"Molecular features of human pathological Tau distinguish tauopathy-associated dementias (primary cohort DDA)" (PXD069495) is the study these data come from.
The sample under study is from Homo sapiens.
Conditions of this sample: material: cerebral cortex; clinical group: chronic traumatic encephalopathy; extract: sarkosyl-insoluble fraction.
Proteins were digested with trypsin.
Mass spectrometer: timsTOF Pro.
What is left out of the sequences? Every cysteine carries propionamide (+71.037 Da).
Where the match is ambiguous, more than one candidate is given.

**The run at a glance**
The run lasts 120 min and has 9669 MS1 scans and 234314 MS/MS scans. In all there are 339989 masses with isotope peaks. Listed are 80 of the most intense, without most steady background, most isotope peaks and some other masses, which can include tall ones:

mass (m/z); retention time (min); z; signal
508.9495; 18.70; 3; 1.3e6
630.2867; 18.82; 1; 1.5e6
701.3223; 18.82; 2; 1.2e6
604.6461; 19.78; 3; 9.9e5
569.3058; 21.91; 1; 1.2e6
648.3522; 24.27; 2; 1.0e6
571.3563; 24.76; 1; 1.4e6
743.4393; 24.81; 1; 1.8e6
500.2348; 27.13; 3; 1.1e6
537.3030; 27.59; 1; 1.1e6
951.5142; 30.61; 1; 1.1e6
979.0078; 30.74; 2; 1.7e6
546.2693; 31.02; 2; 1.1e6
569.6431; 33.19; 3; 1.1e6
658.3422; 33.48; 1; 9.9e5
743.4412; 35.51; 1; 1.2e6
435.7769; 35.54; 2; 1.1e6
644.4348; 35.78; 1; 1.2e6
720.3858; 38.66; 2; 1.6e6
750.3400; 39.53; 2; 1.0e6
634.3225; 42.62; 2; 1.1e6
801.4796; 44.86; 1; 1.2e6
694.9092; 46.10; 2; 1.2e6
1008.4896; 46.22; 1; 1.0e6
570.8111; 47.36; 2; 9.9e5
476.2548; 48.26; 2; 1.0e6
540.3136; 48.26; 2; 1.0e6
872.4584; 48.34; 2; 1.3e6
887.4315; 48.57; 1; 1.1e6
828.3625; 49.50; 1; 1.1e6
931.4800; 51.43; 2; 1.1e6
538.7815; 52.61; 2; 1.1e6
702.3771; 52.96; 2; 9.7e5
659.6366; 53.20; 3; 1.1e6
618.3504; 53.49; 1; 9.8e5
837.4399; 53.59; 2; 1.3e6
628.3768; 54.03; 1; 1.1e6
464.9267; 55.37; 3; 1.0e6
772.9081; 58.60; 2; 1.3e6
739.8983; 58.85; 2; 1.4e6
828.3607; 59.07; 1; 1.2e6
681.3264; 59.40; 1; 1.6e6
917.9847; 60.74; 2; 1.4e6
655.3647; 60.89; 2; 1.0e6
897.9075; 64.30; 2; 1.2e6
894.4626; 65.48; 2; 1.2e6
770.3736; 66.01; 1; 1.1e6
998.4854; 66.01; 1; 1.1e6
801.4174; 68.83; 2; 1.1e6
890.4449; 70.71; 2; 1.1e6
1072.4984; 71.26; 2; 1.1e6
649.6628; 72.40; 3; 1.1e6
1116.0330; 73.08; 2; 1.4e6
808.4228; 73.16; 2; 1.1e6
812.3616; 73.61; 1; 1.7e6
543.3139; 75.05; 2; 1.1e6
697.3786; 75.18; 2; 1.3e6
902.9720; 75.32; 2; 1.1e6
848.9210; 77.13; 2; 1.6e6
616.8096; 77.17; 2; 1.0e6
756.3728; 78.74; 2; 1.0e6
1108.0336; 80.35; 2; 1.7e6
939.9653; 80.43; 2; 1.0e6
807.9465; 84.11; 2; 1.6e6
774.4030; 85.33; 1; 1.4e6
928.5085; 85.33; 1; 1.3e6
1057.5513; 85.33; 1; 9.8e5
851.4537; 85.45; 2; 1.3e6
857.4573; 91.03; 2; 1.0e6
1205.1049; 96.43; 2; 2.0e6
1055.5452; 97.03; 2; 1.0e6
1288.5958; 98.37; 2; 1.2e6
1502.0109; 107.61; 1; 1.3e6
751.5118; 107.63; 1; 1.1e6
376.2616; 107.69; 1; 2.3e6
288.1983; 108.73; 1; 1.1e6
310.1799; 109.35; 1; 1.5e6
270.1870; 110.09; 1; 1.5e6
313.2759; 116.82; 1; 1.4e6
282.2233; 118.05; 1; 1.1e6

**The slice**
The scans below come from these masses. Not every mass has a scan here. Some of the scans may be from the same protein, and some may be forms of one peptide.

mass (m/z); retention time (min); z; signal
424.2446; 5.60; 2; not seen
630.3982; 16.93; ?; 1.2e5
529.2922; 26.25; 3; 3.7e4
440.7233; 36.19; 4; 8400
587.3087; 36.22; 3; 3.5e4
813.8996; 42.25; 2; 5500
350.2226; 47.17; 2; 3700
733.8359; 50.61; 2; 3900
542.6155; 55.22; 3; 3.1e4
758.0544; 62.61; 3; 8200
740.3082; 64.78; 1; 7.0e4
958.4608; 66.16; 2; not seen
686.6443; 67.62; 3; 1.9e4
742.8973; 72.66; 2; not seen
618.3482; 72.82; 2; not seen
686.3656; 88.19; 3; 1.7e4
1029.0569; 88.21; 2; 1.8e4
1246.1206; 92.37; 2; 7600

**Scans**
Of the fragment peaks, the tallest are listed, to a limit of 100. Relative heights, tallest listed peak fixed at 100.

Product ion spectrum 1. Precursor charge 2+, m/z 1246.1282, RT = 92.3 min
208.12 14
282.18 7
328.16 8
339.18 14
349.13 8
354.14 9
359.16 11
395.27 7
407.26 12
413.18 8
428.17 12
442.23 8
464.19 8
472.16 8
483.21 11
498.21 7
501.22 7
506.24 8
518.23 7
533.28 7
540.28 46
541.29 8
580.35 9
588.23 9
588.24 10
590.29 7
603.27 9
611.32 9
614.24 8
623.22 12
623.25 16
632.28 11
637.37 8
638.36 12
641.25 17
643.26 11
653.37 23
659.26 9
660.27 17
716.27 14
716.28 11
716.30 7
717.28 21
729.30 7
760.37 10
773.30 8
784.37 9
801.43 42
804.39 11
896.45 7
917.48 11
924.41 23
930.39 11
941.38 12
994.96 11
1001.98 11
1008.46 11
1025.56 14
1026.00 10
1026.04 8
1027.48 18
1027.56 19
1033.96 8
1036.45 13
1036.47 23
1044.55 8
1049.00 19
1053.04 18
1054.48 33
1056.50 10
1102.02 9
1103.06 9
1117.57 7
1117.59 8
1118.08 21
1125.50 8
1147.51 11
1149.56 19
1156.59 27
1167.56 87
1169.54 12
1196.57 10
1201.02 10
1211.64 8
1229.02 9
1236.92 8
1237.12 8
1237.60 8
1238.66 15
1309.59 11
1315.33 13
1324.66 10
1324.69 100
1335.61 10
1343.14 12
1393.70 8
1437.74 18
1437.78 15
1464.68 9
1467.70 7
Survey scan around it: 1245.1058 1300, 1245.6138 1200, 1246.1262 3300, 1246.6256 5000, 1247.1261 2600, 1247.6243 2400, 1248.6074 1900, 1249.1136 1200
Matched peaks: {"540.28": "y4", "653.37": "y5 +L", "1027.56": "y9", "1156.59": "y10 +E", "1324.69": "y12 +PA", "1437.78": "y13 +L", "1053.04": "y22^2+", "588.23": "b7", "659.26": "b8 +A", "716.28": "b9 +G", "773.30": "b10 +G", "941.38": "b12 +PA", "1054.48": "b13 +L", "1167.56": "b14 +L", "1464.68": "b17 +PAE", "1044.55": "y22-17^2+", "641.25": "b8-18", "1036.47": "b13-18", "1149.56": "b14-18", "1237.12": "p-18^2+", "1237.60": "p-17^2+", "282.18": "PAL internal", "395.27": "PALL internal"}
Possible identities:
1) EEGAGGSAGGPALLPAEGAVFLTTYR | 0.90
From: Myotubularin-related protein 5 (SBF1, O95248)

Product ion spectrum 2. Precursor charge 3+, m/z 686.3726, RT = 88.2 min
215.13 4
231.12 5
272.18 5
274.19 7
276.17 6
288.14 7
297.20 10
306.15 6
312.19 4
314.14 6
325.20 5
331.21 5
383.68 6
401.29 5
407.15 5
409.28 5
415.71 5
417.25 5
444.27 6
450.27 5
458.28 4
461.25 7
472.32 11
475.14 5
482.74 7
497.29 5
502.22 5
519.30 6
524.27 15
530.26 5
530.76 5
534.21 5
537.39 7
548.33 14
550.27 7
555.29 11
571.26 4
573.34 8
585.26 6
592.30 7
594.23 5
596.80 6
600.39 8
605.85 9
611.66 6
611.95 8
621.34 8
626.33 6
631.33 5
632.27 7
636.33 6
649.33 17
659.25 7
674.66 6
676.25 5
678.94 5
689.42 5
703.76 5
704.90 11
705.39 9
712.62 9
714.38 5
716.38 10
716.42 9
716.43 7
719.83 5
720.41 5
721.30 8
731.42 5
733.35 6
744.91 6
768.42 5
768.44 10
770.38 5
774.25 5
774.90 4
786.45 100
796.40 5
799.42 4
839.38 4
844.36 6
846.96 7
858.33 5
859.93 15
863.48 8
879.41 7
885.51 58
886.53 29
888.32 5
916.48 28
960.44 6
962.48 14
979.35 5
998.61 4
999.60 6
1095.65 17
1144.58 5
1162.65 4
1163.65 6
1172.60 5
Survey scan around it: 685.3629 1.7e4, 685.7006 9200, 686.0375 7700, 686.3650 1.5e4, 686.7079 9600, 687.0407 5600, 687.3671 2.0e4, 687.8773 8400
Matched peaks: {"274.19": "y2 +VR", "472.32": "y4 +VV", "600.39": "y5 +Q", "786.45": "y7 +GE", "885.51": "y8 +V", "998.61": "y9 +L", "1095.65": "y10 +P", "548.33": "y10^2+", "605.85": "y11^2+ +D", "704.90": "y13^2+ +PT", "649.33": "b6", "962.48": "b9 +PTD", "1172.60": "b11 +PL", "768.44": "y7-18", "631.33": "b6-18", "621.34": "a6", "288.14": "FTG-18 internal", "306.15": "FTG internal", "524.27": "PTDPL internal"}
Possible identities:
1) VIFTGMPTDPLVGEQVVVR | 0.99
From: Myotubularin-related protein 5 (SBF1, O95248)

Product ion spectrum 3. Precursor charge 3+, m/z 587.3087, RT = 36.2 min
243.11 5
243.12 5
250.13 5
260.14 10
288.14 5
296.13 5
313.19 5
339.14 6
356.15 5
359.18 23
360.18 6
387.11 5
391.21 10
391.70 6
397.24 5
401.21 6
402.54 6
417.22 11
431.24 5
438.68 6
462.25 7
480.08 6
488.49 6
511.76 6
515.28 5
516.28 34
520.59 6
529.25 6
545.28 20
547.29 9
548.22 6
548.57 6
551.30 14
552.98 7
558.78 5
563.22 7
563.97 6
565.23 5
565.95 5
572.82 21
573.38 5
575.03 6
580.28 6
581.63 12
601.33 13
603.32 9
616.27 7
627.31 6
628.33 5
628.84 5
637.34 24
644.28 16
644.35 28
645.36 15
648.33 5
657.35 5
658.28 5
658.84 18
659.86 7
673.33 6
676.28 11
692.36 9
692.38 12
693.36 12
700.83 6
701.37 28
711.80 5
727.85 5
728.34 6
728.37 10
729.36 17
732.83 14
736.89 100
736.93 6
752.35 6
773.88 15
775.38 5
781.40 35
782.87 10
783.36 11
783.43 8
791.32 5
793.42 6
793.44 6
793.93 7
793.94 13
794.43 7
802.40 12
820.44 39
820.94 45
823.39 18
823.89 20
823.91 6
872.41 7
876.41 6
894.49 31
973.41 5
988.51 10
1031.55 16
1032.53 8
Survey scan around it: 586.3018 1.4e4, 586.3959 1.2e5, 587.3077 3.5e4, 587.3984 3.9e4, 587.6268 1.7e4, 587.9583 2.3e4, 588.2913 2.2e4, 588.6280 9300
Matched peaks: {"417.22": "y3 +QNR", "545.28": "y4 +Q", "644.35": "y5 +V", "781.40": "y6 +H", "391.21": "y6^2+", "894.49": "y7 +L", "1031.55": "y8 +H", "516.28": "y8^2+", "572.82": "y9^2+ +L", "637.34": "y10^2+ +E", "701.37": "y11^2+ +Q", "736.89": "y12^2+ +A", "793.42": "y13^2+ +L", "359.18": "b3 +CLA", "616.27": "b5 +QE", "729.36": "b6 +L", "558.78": "b9^2+ +HLH", "627.31": "y5-17", "628.33": "y10-18^2+", "628.84": "y10-17^2+", "692.36": "y11-18^2+", "728.37": "y12-17^2+", "260.14": "a2", "581.63": "p-17^3+", "793.93": "y13^2+ isotope", "794.43": "y13^2+ 2nd isotope"}
Possible identities:
1) CLAQELHLHVQQNR | 0.99
From: Myotubularin-related protein 5 (SBF1, O95248)

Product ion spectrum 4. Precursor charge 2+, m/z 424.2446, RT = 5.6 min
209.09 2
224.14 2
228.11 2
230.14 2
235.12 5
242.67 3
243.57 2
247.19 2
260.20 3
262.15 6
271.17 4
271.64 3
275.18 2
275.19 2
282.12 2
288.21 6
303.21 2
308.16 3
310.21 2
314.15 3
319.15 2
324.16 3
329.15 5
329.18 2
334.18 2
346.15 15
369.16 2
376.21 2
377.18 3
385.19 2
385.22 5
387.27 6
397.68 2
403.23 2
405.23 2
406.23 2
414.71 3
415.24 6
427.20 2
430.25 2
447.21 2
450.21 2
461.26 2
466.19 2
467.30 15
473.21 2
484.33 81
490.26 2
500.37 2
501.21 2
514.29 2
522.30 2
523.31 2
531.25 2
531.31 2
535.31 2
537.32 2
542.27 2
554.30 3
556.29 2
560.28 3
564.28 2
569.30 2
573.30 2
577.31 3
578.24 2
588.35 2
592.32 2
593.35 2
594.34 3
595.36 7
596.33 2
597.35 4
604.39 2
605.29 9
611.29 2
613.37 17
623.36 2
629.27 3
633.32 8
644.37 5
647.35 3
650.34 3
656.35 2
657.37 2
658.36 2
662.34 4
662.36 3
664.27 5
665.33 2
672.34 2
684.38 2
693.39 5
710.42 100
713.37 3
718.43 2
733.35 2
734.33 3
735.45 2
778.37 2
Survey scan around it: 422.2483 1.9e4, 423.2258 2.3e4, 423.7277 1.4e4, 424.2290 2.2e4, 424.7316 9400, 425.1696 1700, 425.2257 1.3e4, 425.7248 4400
Matched peaks: {"288.21": "y2 +IR", "387.27": "y3 +V", "484.33": "y4 +P", "242.67": "y4^2+", "613.37": "y5 +E", "710.42": "y6 +P", "235.12": "b2 +HP", "560.28": "b5 +EPV", "271.17": "y2-17", "467.30": "y4-17", "595.36": "y5-18", "596.33": "y5-17", "693.39": "y6-17", "346.15": "b3-18", "542.27": "b5-18", "271.64": "b5-18^2+", "415.24": "p-18^2+", "310.21": "PVI internal"}
Possible identities:
1) HPEPVIR | 0.98
From: Myotubularin-related protein 5 (SBF1, O95248)

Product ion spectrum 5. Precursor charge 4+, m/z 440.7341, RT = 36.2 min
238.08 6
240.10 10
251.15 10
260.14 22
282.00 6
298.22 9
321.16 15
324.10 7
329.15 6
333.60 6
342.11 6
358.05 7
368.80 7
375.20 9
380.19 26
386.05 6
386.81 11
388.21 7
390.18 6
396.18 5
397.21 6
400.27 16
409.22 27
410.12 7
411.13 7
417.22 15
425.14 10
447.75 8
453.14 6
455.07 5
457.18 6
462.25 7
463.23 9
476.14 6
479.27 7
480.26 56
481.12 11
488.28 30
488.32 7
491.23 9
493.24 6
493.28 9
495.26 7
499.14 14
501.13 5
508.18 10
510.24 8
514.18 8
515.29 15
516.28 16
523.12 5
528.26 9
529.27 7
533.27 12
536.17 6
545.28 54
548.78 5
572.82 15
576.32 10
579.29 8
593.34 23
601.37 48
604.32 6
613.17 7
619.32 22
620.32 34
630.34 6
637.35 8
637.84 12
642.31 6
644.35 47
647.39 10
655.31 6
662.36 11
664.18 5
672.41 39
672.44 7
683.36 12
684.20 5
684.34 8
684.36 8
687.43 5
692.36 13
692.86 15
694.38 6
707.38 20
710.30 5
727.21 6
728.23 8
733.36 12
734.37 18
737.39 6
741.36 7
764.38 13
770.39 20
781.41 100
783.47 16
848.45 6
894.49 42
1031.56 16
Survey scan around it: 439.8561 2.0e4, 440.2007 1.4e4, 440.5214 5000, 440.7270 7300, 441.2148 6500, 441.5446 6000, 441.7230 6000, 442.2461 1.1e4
Same neutral mass as scan 3, at another charge and at about the same time. The peaks in common include scan 3's y4, y5, y6, y7, y8, y8^2+, y9^2+ and y10^2+.
Matched peaks: {"417.22": "y3 +QNR", "545.28": "y4 +Q", "644.35": "y5 +V", "781.41": "y6 +H", "894.49": "y7 +L", "447.75": "y7^2+", "1031.56": "y8 +H", "516.28": "y8^2+", "572.82": "y9^2+ +L", "637.35": "y10^2+ +E", "529.27": "b13^3+", "528.26": "y4-17", "764.38": "y6-17", "692.36": "y11-18^2+", "692.86": "y11-17^2+", "260.14": "a2", "329.15": "AQE internal", "380.19": "ELH internal", "388.21": "HLH internal", "493.28": "ELHL internal"}
Possible identities:
1) CLAQELHLHVQQNR | 0.99
From: Myotubularin-related protein 5 (SBF1, O95248)

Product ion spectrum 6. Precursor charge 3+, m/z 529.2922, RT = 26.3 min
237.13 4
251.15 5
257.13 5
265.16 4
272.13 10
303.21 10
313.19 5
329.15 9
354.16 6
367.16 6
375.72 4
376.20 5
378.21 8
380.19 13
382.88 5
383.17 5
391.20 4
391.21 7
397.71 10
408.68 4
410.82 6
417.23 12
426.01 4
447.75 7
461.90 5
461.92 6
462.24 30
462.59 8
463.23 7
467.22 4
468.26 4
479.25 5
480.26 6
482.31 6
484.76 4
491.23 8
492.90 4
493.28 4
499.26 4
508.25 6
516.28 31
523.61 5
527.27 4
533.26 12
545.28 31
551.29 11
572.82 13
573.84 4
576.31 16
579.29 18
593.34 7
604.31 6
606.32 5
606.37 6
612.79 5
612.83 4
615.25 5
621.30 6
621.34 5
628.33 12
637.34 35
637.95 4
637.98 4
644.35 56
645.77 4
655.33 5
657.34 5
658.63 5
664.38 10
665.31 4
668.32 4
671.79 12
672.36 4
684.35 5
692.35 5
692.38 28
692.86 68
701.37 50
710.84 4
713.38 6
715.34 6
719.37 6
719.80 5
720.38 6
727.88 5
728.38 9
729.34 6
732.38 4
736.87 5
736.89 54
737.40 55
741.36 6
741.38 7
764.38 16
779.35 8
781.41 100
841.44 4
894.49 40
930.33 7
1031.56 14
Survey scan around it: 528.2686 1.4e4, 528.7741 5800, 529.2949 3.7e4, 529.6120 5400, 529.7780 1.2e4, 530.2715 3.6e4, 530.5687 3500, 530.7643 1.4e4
Relative to scan 3, the neutral mass is about 174.05 Da lighter. Recurring here: that scan's y6^2+, y7, y8, y8^2+, y9^2+, y10^2+, y11^2+ and y12^2+.
Matched peaks: {"417.23": "y3 +QNR", "545.28": "y4 +Q", "644.35": "y5 +V", "781.41": "y6 +H", "391.21": "y6^2+", "894.49": "y7 +L", "447.75": "y7^2+", "1031.56": "y8 +H", "516.28": "y8^2+", "572.82": "y9^2+ +L", "637.34": "y10^2+ +E", "701.37": "y11^2+ +Q", "736.89": "y12^2+ +A", "313.19": "b3 +LAQ", "692.38": "b6 +ELH", "272.13": "y2-17", "527.27": "y4-18", "764.38": "y6-17", "628.33": "y10-18^2+", "692.86": "y11-17^2+", "727.88": "y12-18^2+", "728.38": "y12-17^2+", "576.31": "b10-18^2+", "664.38": "a6", "523.61": "p-17^3+", "251.15": "LH internal", "329.15": "AQE internal", "380.19": "ELH internal", "493.28": "ELHL internal", "508.25": "QELH internal", "737.40": "y12^2+ isotope"}
Possible identities:
1) LAQELHLHVQQNR | 0.99
From: Myotubularin-related protein 5 (SBF1, O95248)

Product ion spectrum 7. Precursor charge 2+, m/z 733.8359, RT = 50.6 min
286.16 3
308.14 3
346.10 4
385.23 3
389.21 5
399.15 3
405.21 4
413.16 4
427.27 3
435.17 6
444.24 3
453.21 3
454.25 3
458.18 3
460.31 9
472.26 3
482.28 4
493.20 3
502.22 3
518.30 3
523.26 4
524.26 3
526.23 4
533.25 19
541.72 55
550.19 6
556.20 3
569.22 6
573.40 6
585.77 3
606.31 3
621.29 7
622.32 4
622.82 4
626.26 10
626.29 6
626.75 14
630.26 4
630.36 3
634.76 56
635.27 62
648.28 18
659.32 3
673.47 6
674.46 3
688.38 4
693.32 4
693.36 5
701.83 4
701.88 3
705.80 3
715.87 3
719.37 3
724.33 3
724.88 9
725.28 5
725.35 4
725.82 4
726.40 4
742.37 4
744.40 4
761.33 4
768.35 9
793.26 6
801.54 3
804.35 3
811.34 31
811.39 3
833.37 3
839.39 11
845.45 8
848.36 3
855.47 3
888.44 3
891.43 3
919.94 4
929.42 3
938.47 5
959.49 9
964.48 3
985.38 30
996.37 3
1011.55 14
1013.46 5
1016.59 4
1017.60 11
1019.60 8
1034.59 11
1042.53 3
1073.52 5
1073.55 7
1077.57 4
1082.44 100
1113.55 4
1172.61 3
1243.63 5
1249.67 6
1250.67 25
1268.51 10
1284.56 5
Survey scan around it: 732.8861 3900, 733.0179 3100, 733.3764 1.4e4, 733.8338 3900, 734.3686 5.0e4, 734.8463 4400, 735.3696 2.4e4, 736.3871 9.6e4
Matched peaks: {"533.25": "y4", "648.28": "y5 +D", "811.34": "y6 +Y", "985.38": "y7 +C", "493.20": "y7^2+", "1082.44": "y8 +P", "541.72": "y8^2+", "1268.51": "y9 +W", "634.76": "y9^2+", "385.23": "b3 +VVW", "482.28": "b4 +P", "630.26": "y5-18", "626.26": "y9-17^2+", "286.16": "VW internal", "435.17": "PCY internal", "458.18": "WPC internal", "635.27": "y9^2+ isotope"}
Possible identities:
1) VVWPCYDSCPR | 0.99
From: Myotubularin-related protein 5 (SBF1, O95248)

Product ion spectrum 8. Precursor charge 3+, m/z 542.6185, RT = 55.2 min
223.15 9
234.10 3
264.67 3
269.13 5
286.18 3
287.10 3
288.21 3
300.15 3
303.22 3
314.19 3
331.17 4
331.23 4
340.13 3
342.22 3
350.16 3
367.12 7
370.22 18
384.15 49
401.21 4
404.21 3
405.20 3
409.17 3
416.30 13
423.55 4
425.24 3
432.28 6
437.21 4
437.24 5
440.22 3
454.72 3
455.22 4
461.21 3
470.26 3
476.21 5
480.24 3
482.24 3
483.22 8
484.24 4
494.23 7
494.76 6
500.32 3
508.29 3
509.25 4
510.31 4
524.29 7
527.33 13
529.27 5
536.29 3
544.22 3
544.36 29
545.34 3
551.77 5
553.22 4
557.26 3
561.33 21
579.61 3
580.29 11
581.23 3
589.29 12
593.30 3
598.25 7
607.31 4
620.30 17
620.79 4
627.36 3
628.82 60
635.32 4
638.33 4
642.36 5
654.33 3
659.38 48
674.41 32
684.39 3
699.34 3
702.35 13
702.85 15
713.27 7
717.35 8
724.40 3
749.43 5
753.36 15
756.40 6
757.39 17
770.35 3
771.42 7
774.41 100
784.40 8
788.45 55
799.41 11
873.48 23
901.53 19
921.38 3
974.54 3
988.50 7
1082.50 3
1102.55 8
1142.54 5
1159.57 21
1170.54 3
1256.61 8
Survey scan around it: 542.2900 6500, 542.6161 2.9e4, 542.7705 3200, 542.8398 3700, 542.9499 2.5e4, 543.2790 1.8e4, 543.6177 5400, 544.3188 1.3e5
Matched peaks: nothing assigned
Possible identities: unidentified

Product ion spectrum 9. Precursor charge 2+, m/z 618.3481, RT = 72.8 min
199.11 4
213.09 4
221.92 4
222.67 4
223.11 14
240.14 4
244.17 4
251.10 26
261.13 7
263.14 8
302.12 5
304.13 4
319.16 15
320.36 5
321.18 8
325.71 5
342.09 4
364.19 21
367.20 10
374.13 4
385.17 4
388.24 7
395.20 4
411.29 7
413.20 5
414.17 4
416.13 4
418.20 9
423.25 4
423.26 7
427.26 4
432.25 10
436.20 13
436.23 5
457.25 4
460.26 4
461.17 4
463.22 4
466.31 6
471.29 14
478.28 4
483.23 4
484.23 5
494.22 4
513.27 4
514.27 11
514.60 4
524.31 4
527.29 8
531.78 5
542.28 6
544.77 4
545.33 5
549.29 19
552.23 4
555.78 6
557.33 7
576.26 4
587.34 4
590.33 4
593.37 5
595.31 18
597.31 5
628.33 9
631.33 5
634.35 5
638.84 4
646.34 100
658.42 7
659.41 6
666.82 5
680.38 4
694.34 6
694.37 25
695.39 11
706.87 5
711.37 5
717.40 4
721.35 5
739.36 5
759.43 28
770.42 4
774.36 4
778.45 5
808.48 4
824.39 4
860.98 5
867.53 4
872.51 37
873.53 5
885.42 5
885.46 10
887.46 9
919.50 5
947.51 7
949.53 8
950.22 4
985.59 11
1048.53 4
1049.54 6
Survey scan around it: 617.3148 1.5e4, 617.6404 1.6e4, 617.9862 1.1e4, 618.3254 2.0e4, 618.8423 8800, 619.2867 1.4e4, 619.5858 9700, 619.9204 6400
Matched peaks: {"321.18": "y3 +SSK", "436.20": "y4 +D", "549.29": "y5 +L", "646.34": "y6 +P", "759.43": "y7 +L", "872.51": "y8 +L", "985.59": "y9 +L", "251.10": "b2 +SY", "364.19": "b3 +L", "628.33": "y6-18", "413.20": "PLDS internal"}
Possible identities:
1) SYLLLPLDSSK | 0.99
From: Myotubularin-related protein 5 (SBF1, O95248)

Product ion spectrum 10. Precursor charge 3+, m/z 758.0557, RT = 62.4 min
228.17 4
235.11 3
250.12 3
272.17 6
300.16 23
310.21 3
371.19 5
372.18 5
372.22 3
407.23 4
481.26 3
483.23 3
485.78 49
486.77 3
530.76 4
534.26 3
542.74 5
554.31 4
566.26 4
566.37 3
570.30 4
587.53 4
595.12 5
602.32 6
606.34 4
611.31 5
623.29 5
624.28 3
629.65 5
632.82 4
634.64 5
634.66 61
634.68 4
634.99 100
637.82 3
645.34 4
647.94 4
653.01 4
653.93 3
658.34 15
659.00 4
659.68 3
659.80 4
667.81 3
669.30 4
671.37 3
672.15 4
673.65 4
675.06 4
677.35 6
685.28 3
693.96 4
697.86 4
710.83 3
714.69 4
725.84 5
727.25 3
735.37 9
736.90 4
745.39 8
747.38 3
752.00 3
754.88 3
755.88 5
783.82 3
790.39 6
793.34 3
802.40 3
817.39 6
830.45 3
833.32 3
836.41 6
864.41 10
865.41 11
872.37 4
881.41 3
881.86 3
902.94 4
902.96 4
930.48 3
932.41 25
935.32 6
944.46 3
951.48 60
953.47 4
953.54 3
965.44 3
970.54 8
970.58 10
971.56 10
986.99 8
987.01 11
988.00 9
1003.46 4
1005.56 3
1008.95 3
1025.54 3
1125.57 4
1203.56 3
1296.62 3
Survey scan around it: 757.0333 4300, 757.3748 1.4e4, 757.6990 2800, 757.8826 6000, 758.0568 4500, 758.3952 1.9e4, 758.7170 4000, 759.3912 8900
Matched peaks: {"970.54": "y8", "485.78": "y8^2+", "754.88": "y14^2+", "790.39": "y15^2+ +A", "902.96": "y17^2+ +PQ", "951.48": "y18^2+ +P", "987.01": "y19^2+ +A", "658.34": "y19^3+", "300.16": "b3 +DAL", "371.19": "b4 +A", "953.54": "y8-17", "566.26": "PPQAN[Deamidated]G internal"}
Possible identities:
1) DALAPPQAN[Deamidated]GGPPDPGFLRPQR | 0.75
From: Myotubularin-related protein 5 (SBF1, O95248), if the peptide is right

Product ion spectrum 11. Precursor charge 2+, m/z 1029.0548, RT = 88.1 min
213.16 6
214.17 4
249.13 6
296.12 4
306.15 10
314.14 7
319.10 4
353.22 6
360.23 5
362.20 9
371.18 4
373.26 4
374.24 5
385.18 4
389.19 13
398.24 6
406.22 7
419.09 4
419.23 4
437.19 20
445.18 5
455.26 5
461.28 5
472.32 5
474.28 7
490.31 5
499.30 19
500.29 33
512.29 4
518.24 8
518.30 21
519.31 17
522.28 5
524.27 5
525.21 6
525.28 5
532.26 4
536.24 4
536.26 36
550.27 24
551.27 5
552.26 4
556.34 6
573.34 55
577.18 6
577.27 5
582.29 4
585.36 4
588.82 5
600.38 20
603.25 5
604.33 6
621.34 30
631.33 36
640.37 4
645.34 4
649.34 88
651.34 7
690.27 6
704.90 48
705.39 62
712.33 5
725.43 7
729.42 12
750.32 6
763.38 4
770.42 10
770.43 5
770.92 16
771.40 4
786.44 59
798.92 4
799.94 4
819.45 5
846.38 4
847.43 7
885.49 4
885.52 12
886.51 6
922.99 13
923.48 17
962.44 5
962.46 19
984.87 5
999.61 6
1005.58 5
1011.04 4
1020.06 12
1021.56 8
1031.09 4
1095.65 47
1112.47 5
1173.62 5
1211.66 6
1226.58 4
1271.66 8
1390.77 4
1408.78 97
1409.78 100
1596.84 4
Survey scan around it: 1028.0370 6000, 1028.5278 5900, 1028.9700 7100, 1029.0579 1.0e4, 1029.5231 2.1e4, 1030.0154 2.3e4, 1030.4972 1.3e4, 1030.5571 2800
Same neutral mass as scan 2, in a different charge state and at about the same time. Shared peaks include that scan's b6, b9, y4, y5, y7, y8, y10 and y13^2+.
Matched peaks: {"373.26": "y3 +VVR", "472.32": "y4 +V", "600.38": "y5 +Q", "729.42": "y6 +E", "786.44": "y7 +G", "885.52": "y8 +V", "1095.65": "y10 +PL", "1408.78": "y13 +PTD", "704.90": "y13^2+", "770.42": "y14^2+ +M", "1596.84": "y15 +G", "798.92": "y15^2+", "922.99": "y17^2+ +FT", "213.16": "b2 +VI", "360.23": "b3 +F", "461.28": "b4 +T", "518.30": "b5 +G", "649.34": "b6 +M", "847.43": "b8 +PT", "962.46": "b9 +D", "1271.66": "b12 +PLV", "1390.77": "y13-18", "500.29": "b5-18", "631.33": "b6-18", "621.34": "a6", "819.45": "a8", "1020.06": "p-18^2+", "306.15": "FTG internal", "362.20": "IFT internal", "419.23": "IFTG internal", "437.19": "FTGM internal", "445.18": "MPTD internal", "524.27": "PTDPL internal", "705.39": "y13^2+ isotope", "770.92": "y14^2+ isotope", "1409.78": "y13 isotope"}
Possible identities:
1) VIFTGMPTDPLVGEQVVVR | 0.99
From: Myotubularin-related protein 5 (SBF1, O95248)

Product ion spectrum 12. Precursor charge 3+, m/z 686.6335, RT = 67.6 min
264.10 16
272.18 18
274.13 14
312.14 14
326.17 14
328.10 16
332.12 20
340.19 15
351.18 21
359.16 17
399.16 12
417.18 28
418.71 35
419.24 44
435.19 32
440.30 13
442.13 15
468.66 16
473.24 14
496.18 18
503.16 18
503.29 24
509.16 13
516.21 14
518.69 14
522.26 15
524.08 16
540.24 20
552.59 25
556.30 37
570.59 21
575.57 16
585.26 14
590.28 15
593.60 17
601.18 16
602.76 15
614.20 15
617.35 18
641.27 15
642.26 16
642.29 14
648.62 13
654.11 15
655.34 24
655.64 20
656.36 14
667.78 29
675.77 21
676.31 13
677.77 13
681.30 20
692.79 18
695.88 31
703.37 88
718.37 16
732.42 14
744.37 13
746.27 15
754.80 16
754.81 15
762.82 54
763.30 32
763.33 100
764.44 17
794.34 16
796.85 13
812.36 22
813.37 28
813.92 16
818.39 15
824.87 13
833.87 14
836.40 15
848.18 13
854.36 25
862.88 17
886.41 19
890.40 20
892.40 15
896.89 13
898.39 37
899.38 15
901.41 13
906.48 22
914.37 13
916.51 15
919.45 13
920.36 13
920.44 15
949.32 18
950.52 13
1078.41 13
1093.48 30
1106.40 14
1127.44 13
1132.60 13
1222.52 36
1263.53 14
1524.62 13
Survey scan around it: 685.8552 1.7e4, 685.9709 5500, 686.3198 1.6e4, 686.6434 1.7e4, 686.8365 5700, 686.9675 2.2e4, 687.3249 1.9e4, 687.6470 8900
Matched peaks: {"272.18": "y2 +PR", "419.24": "y3 +F", "556.30": "y4 +H", "703.37": "y5 +F", "818.39": "y6 +D", "919.45": "y7 +T", "1093.48": "y8 +C", "1222.52": "y9 +E", "1524.62": "y11 +CQ", "762.82": "y11^2+", "812.36": "y12^2+ +V", "862.88": "y13^2+ +T", "898.39": "y14^2+ +A", "435.19": "b4", "602.76": "y9-18^2+", "854.36": "y13-17^2+", "417.18": "b4-18"}
Possible identities:
1) DFATVCQECTDFHFPR | 0.99
From: Ferry endosomal RAB5 effector complex subunit 3 (FERRY3, Q9NQ89)

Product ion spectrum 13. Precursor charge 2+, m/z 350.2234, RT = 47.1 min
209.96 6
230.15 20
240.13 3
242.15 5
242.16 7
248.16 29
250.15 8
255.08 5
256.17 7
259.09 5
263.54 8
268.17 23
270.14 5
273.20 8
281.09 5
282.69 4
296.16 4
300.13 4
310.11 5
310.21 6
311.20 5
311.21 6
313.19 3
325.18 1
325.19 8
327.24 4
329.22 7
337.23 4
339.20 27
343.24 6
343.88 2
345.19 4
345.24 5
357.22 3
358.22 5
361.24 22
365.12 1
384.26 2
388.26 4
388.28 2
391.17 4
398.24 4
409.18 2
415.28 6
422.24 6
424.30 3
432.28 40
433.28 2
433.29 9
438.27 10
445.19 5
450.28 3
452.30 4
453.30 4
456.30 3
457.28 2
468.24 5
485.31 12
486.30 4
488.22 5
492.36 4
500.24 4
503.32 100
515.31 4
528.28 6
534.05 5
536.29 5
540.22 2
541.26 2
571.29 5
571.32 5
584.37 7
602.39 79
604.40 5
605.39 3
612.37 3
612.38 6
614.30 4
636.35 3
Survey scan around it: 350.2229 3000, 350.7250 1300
Matched peaks: {"248.16": "y2 +TK", "361.24": "y3 +L", "432.28": "y4 +A", "503.32": "y5 +A", "602.39": "y6 +V", "268.17": "b3 +PVA", "339.20": "b4 +A", "230.15": "y2-18", "343.24": "y3-18", "485.31": "y5-18", "584.37": "y6-18", "250.15": "b3-18", "242.15": "VAA internal", "256.17": "AAL internal", "357.22": "AALT internal"}
Possible identities:
1) PVAALTK | 0.98
From: Myotubularin-related protein 5 (SBF1, O95248)

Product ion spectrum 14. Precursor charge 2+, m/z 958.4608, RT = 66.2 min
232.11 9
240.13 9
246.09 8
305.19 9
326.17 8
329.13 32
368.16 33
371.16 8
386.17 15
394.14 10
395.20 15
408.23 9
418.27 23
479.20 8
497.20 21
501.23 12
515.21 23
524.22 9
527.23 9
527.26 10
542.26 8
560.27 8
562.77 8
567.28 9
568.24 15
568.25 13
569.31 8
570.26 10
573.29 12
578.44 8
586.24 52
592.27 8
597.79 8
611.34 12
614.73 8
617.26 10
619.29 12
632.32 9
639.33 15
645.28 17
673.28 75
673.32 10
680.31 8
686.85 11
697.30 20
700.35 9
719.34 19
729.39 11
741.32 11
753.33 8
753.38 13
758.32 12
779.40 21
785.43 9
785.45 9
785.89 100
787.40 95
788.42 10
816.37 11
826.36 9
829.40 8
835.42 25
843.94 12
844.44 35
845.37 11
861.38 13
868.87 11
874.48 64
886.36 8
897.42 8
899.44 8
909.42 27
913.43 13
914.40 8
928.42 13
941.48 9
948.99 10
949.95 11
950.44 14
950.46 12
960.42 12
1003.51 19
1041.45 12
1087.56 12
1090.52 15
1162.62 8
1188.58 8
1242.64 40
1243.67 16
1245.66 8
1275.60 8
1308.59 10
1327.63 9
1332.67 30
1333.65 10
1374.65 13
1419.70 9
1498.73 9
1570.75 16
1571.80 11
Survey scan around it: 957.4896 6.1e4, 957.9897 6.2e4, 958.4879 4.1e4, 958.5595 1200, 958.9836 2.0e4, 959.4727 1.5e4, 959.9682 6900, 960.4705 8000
Matched peaks: {"874.48": "y8", "1003.51": "y9 +E", "1242.64": "y12 +PAA", "1570.75": "y15 +PGC", "785.89": "y15^2+", "835.42": "y16^2+ +V", "246.09": "b2 +AC", "673.28": "b6", "1041.45": "b10", "913.43": "y17-18^2+", "240.13": "PAA internal", "568.25": "PGCPAA internal"}
Possible identities:
1) ACVPGCPAAEPSPASFLR with an M+1 precursor | 0.50
From: Myotubularin-related protein 5 (SBF1, O95248), if the peptide is right

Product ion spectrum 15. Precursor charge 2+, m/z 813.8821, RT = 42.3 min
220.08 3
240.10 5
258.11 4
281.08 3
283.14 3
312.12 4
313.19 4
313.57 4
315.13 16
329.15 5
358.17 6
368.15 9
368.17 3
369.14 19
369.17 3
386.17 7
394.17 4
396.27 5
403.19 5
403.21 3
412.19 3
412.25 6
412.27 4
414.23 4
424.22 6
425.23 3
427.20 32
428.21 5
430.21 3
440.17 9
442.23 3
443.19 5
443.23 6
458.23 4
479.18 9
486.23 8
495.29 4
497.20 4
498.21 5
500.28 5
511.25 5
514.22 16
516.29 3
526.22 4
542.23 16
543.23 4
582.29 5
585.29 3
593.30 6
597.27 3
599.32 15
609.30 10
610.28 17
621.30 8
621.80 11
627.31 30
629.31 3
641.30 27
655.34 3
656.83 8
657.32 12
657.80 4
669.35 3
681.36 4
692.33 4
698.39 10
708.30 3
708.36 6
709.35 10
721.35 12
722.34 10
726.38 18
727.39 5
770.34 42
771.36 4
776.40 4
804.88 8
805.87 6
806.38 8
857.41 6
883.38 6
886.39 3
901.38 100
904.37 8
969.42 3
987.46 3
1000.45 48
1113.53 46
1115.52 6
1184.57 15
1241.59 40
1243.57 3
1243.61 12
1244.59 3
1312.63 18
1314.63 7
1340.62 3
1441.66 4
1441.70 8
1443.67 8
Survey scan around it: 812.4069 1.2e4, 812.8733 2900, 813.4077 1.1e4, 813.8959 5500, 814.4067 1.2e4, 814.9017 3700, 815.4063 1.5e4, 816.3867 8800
Matched peaks: {"427.20": "y3 +HDR", "542.23": "y4 +D", "641.30": "y5 +V", "770.34": "y6 +E", "901.38": "y7 +M", "1000.45": "y8 +V", "1113.53": "y9 +L", "1184.57": "y10 +A", "1241.59": "y11 +G", "621.30": "y11^2+", "1312.63": "y12 +A", "656.83": "y12^2+", "1441.66": "y13 +E", "721.35": "y13^2+", "315.13": "b3 +GQE", "386.17": "b4 +A", "443.19": "b5 +G", "514.22": "b6 +A", "627.31": "b7 +L", "726.38": "b8 +V", "857.41": "b9 +M", "883.38": "y7-18", "368.15": "b4-18", "369.14": "b4-17", "497.20": "b6-17", "609.30": "b7-18", "610.28": "b7-17", "708.36": "b8-18", "709.35": "b8-17", "969.42": "b10-17", "358.17": "a4", "486.23": "a6", "599.32": "a7", "698.39": "a8", "804.88": "p-18^2+", "240.10": "QE-18 internal", "258.11": "QE internal", "329.15": "QEA internal", "621.80": "y11^2+ isotope", "657.32": "y12^2+ isotope"}
Possible identities:
1) GQEAGALVMEVDHDR | 0.99
From: Ankyrin repeat domain-containing protein 13D (ANKRD13D, Q6ZTN6)

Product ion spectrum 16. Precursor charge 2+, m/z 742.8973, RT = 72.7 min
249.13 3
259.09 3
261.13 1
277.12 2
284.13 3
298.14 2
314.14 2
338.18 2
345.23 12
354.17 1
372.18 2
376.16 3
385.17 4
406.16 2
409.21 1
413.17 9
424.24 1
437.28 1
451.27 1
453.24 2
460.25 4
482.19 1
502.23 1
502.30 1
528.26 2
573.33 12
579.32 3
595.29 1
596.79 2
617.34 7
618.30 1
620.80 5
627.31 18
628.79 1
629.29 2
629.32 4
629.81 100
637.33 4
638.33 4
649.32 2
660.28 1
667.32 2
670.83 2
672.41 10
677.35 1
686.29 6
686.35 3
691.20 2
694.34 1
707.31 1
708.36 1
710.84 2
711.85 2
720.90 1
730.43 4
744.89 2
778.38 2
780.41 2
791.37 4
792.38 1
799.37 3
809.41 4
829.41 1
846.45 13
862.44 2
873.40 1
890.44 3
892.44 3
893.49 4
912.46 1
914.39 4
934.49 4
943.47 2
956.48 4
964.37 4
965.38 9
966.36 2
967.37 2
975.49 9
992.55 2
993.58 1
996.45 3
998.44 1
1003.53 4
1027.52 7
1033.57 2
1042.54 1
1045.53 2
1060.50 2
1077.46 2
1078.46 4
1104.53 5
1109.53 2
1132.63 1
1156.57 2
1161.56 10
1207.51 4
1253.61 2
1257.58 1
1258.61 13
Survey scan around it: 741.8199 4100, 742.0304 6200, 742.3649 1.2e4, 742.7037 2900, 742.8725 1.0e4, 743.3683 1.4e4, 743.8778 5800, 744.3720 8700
Matched peaks: {"345.23": "y3 +GLR", "460.25": "y4 +D", "573.33": "y5 +L", "672.41": "y6 +V", "846.45": "y7 +C", "975.49": "y8 +E", "1104.53": "y9 +E", "1161.56": "y10 +G", "1258.61": "y11 +P", "629.81": "y11^2+", "686.35": "y12^2+ +L", "912.46": "b8", "829.41": "y7-17", "620.80": "y11-18^2+", "677.35": "y12-18^2+", "259.09": "EE internal", "284.13": "PGE internal", "413.17": "PGEE internal", "502.23": "CVLD internal", "686.29": "PGEECV internal"}
Possible identities:
1) LLPGEECVLDGLR | 0.99
From: Myotubularin-related protein 5 (SBF1, O95248)

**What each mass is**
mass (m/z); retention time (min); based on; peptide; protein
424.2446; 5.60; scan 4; HPEPVIR; SBF1
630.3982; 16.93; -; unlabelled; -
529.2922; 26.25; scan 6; LAQELHLHVQQNR; SBF1
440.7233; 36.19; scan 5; CLAQELHLHVQQNR; SBF1
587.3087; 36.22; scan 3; CLAQELHLHVQQNR; SBF1
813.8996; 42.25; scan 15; GQEAGALVMEVDHDR; ANKRD13D
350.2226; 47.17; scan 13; PVAALTK; SBF1
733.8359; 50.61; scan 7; VVWPCYDSCPR; SBF1
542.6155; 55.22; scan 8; unlabelled; -
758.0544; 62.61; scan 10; DALAPPQAN[Deamidated]GGPPDPGFLRPQR (uncertain); SBF1, if the peptide is right
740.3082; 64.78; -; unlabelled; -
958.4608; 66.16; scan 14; ACVPGCPAAEPSPASFLR with an M+1 precursor (uncertain); SBF1, if the peptide is right
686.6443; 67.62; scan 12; DFATVCQECTDFHFPR; FERRY3
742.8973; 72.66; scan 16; LLPGEECVLDGLR; SBF1
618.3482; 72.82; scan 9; SYLLLPLDSSK; SBF1
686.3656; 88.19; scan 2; VIFTGMPTDPLVGEQVVVR; SBF1
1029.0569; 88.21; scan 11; VIFTGMPTDPLVGEQVVVR; SBF1
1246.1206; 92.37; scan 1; EEGAGGSAGGPALLPAEGAVFLTTYR; SBF1

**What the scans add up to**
- Scans 1, 2, 3, 4, 5, 6, 7, 9, 11, 13 and 16: 9 peptides of Myotubularin-related protein 5 (SBF1, O95248). These scans cover residues 393-399, 601-614, 766-776, 890-902, 911-955, 958-964 and 1635-1645 of its 1868 residues. Scans 10 and 14 may belong here too.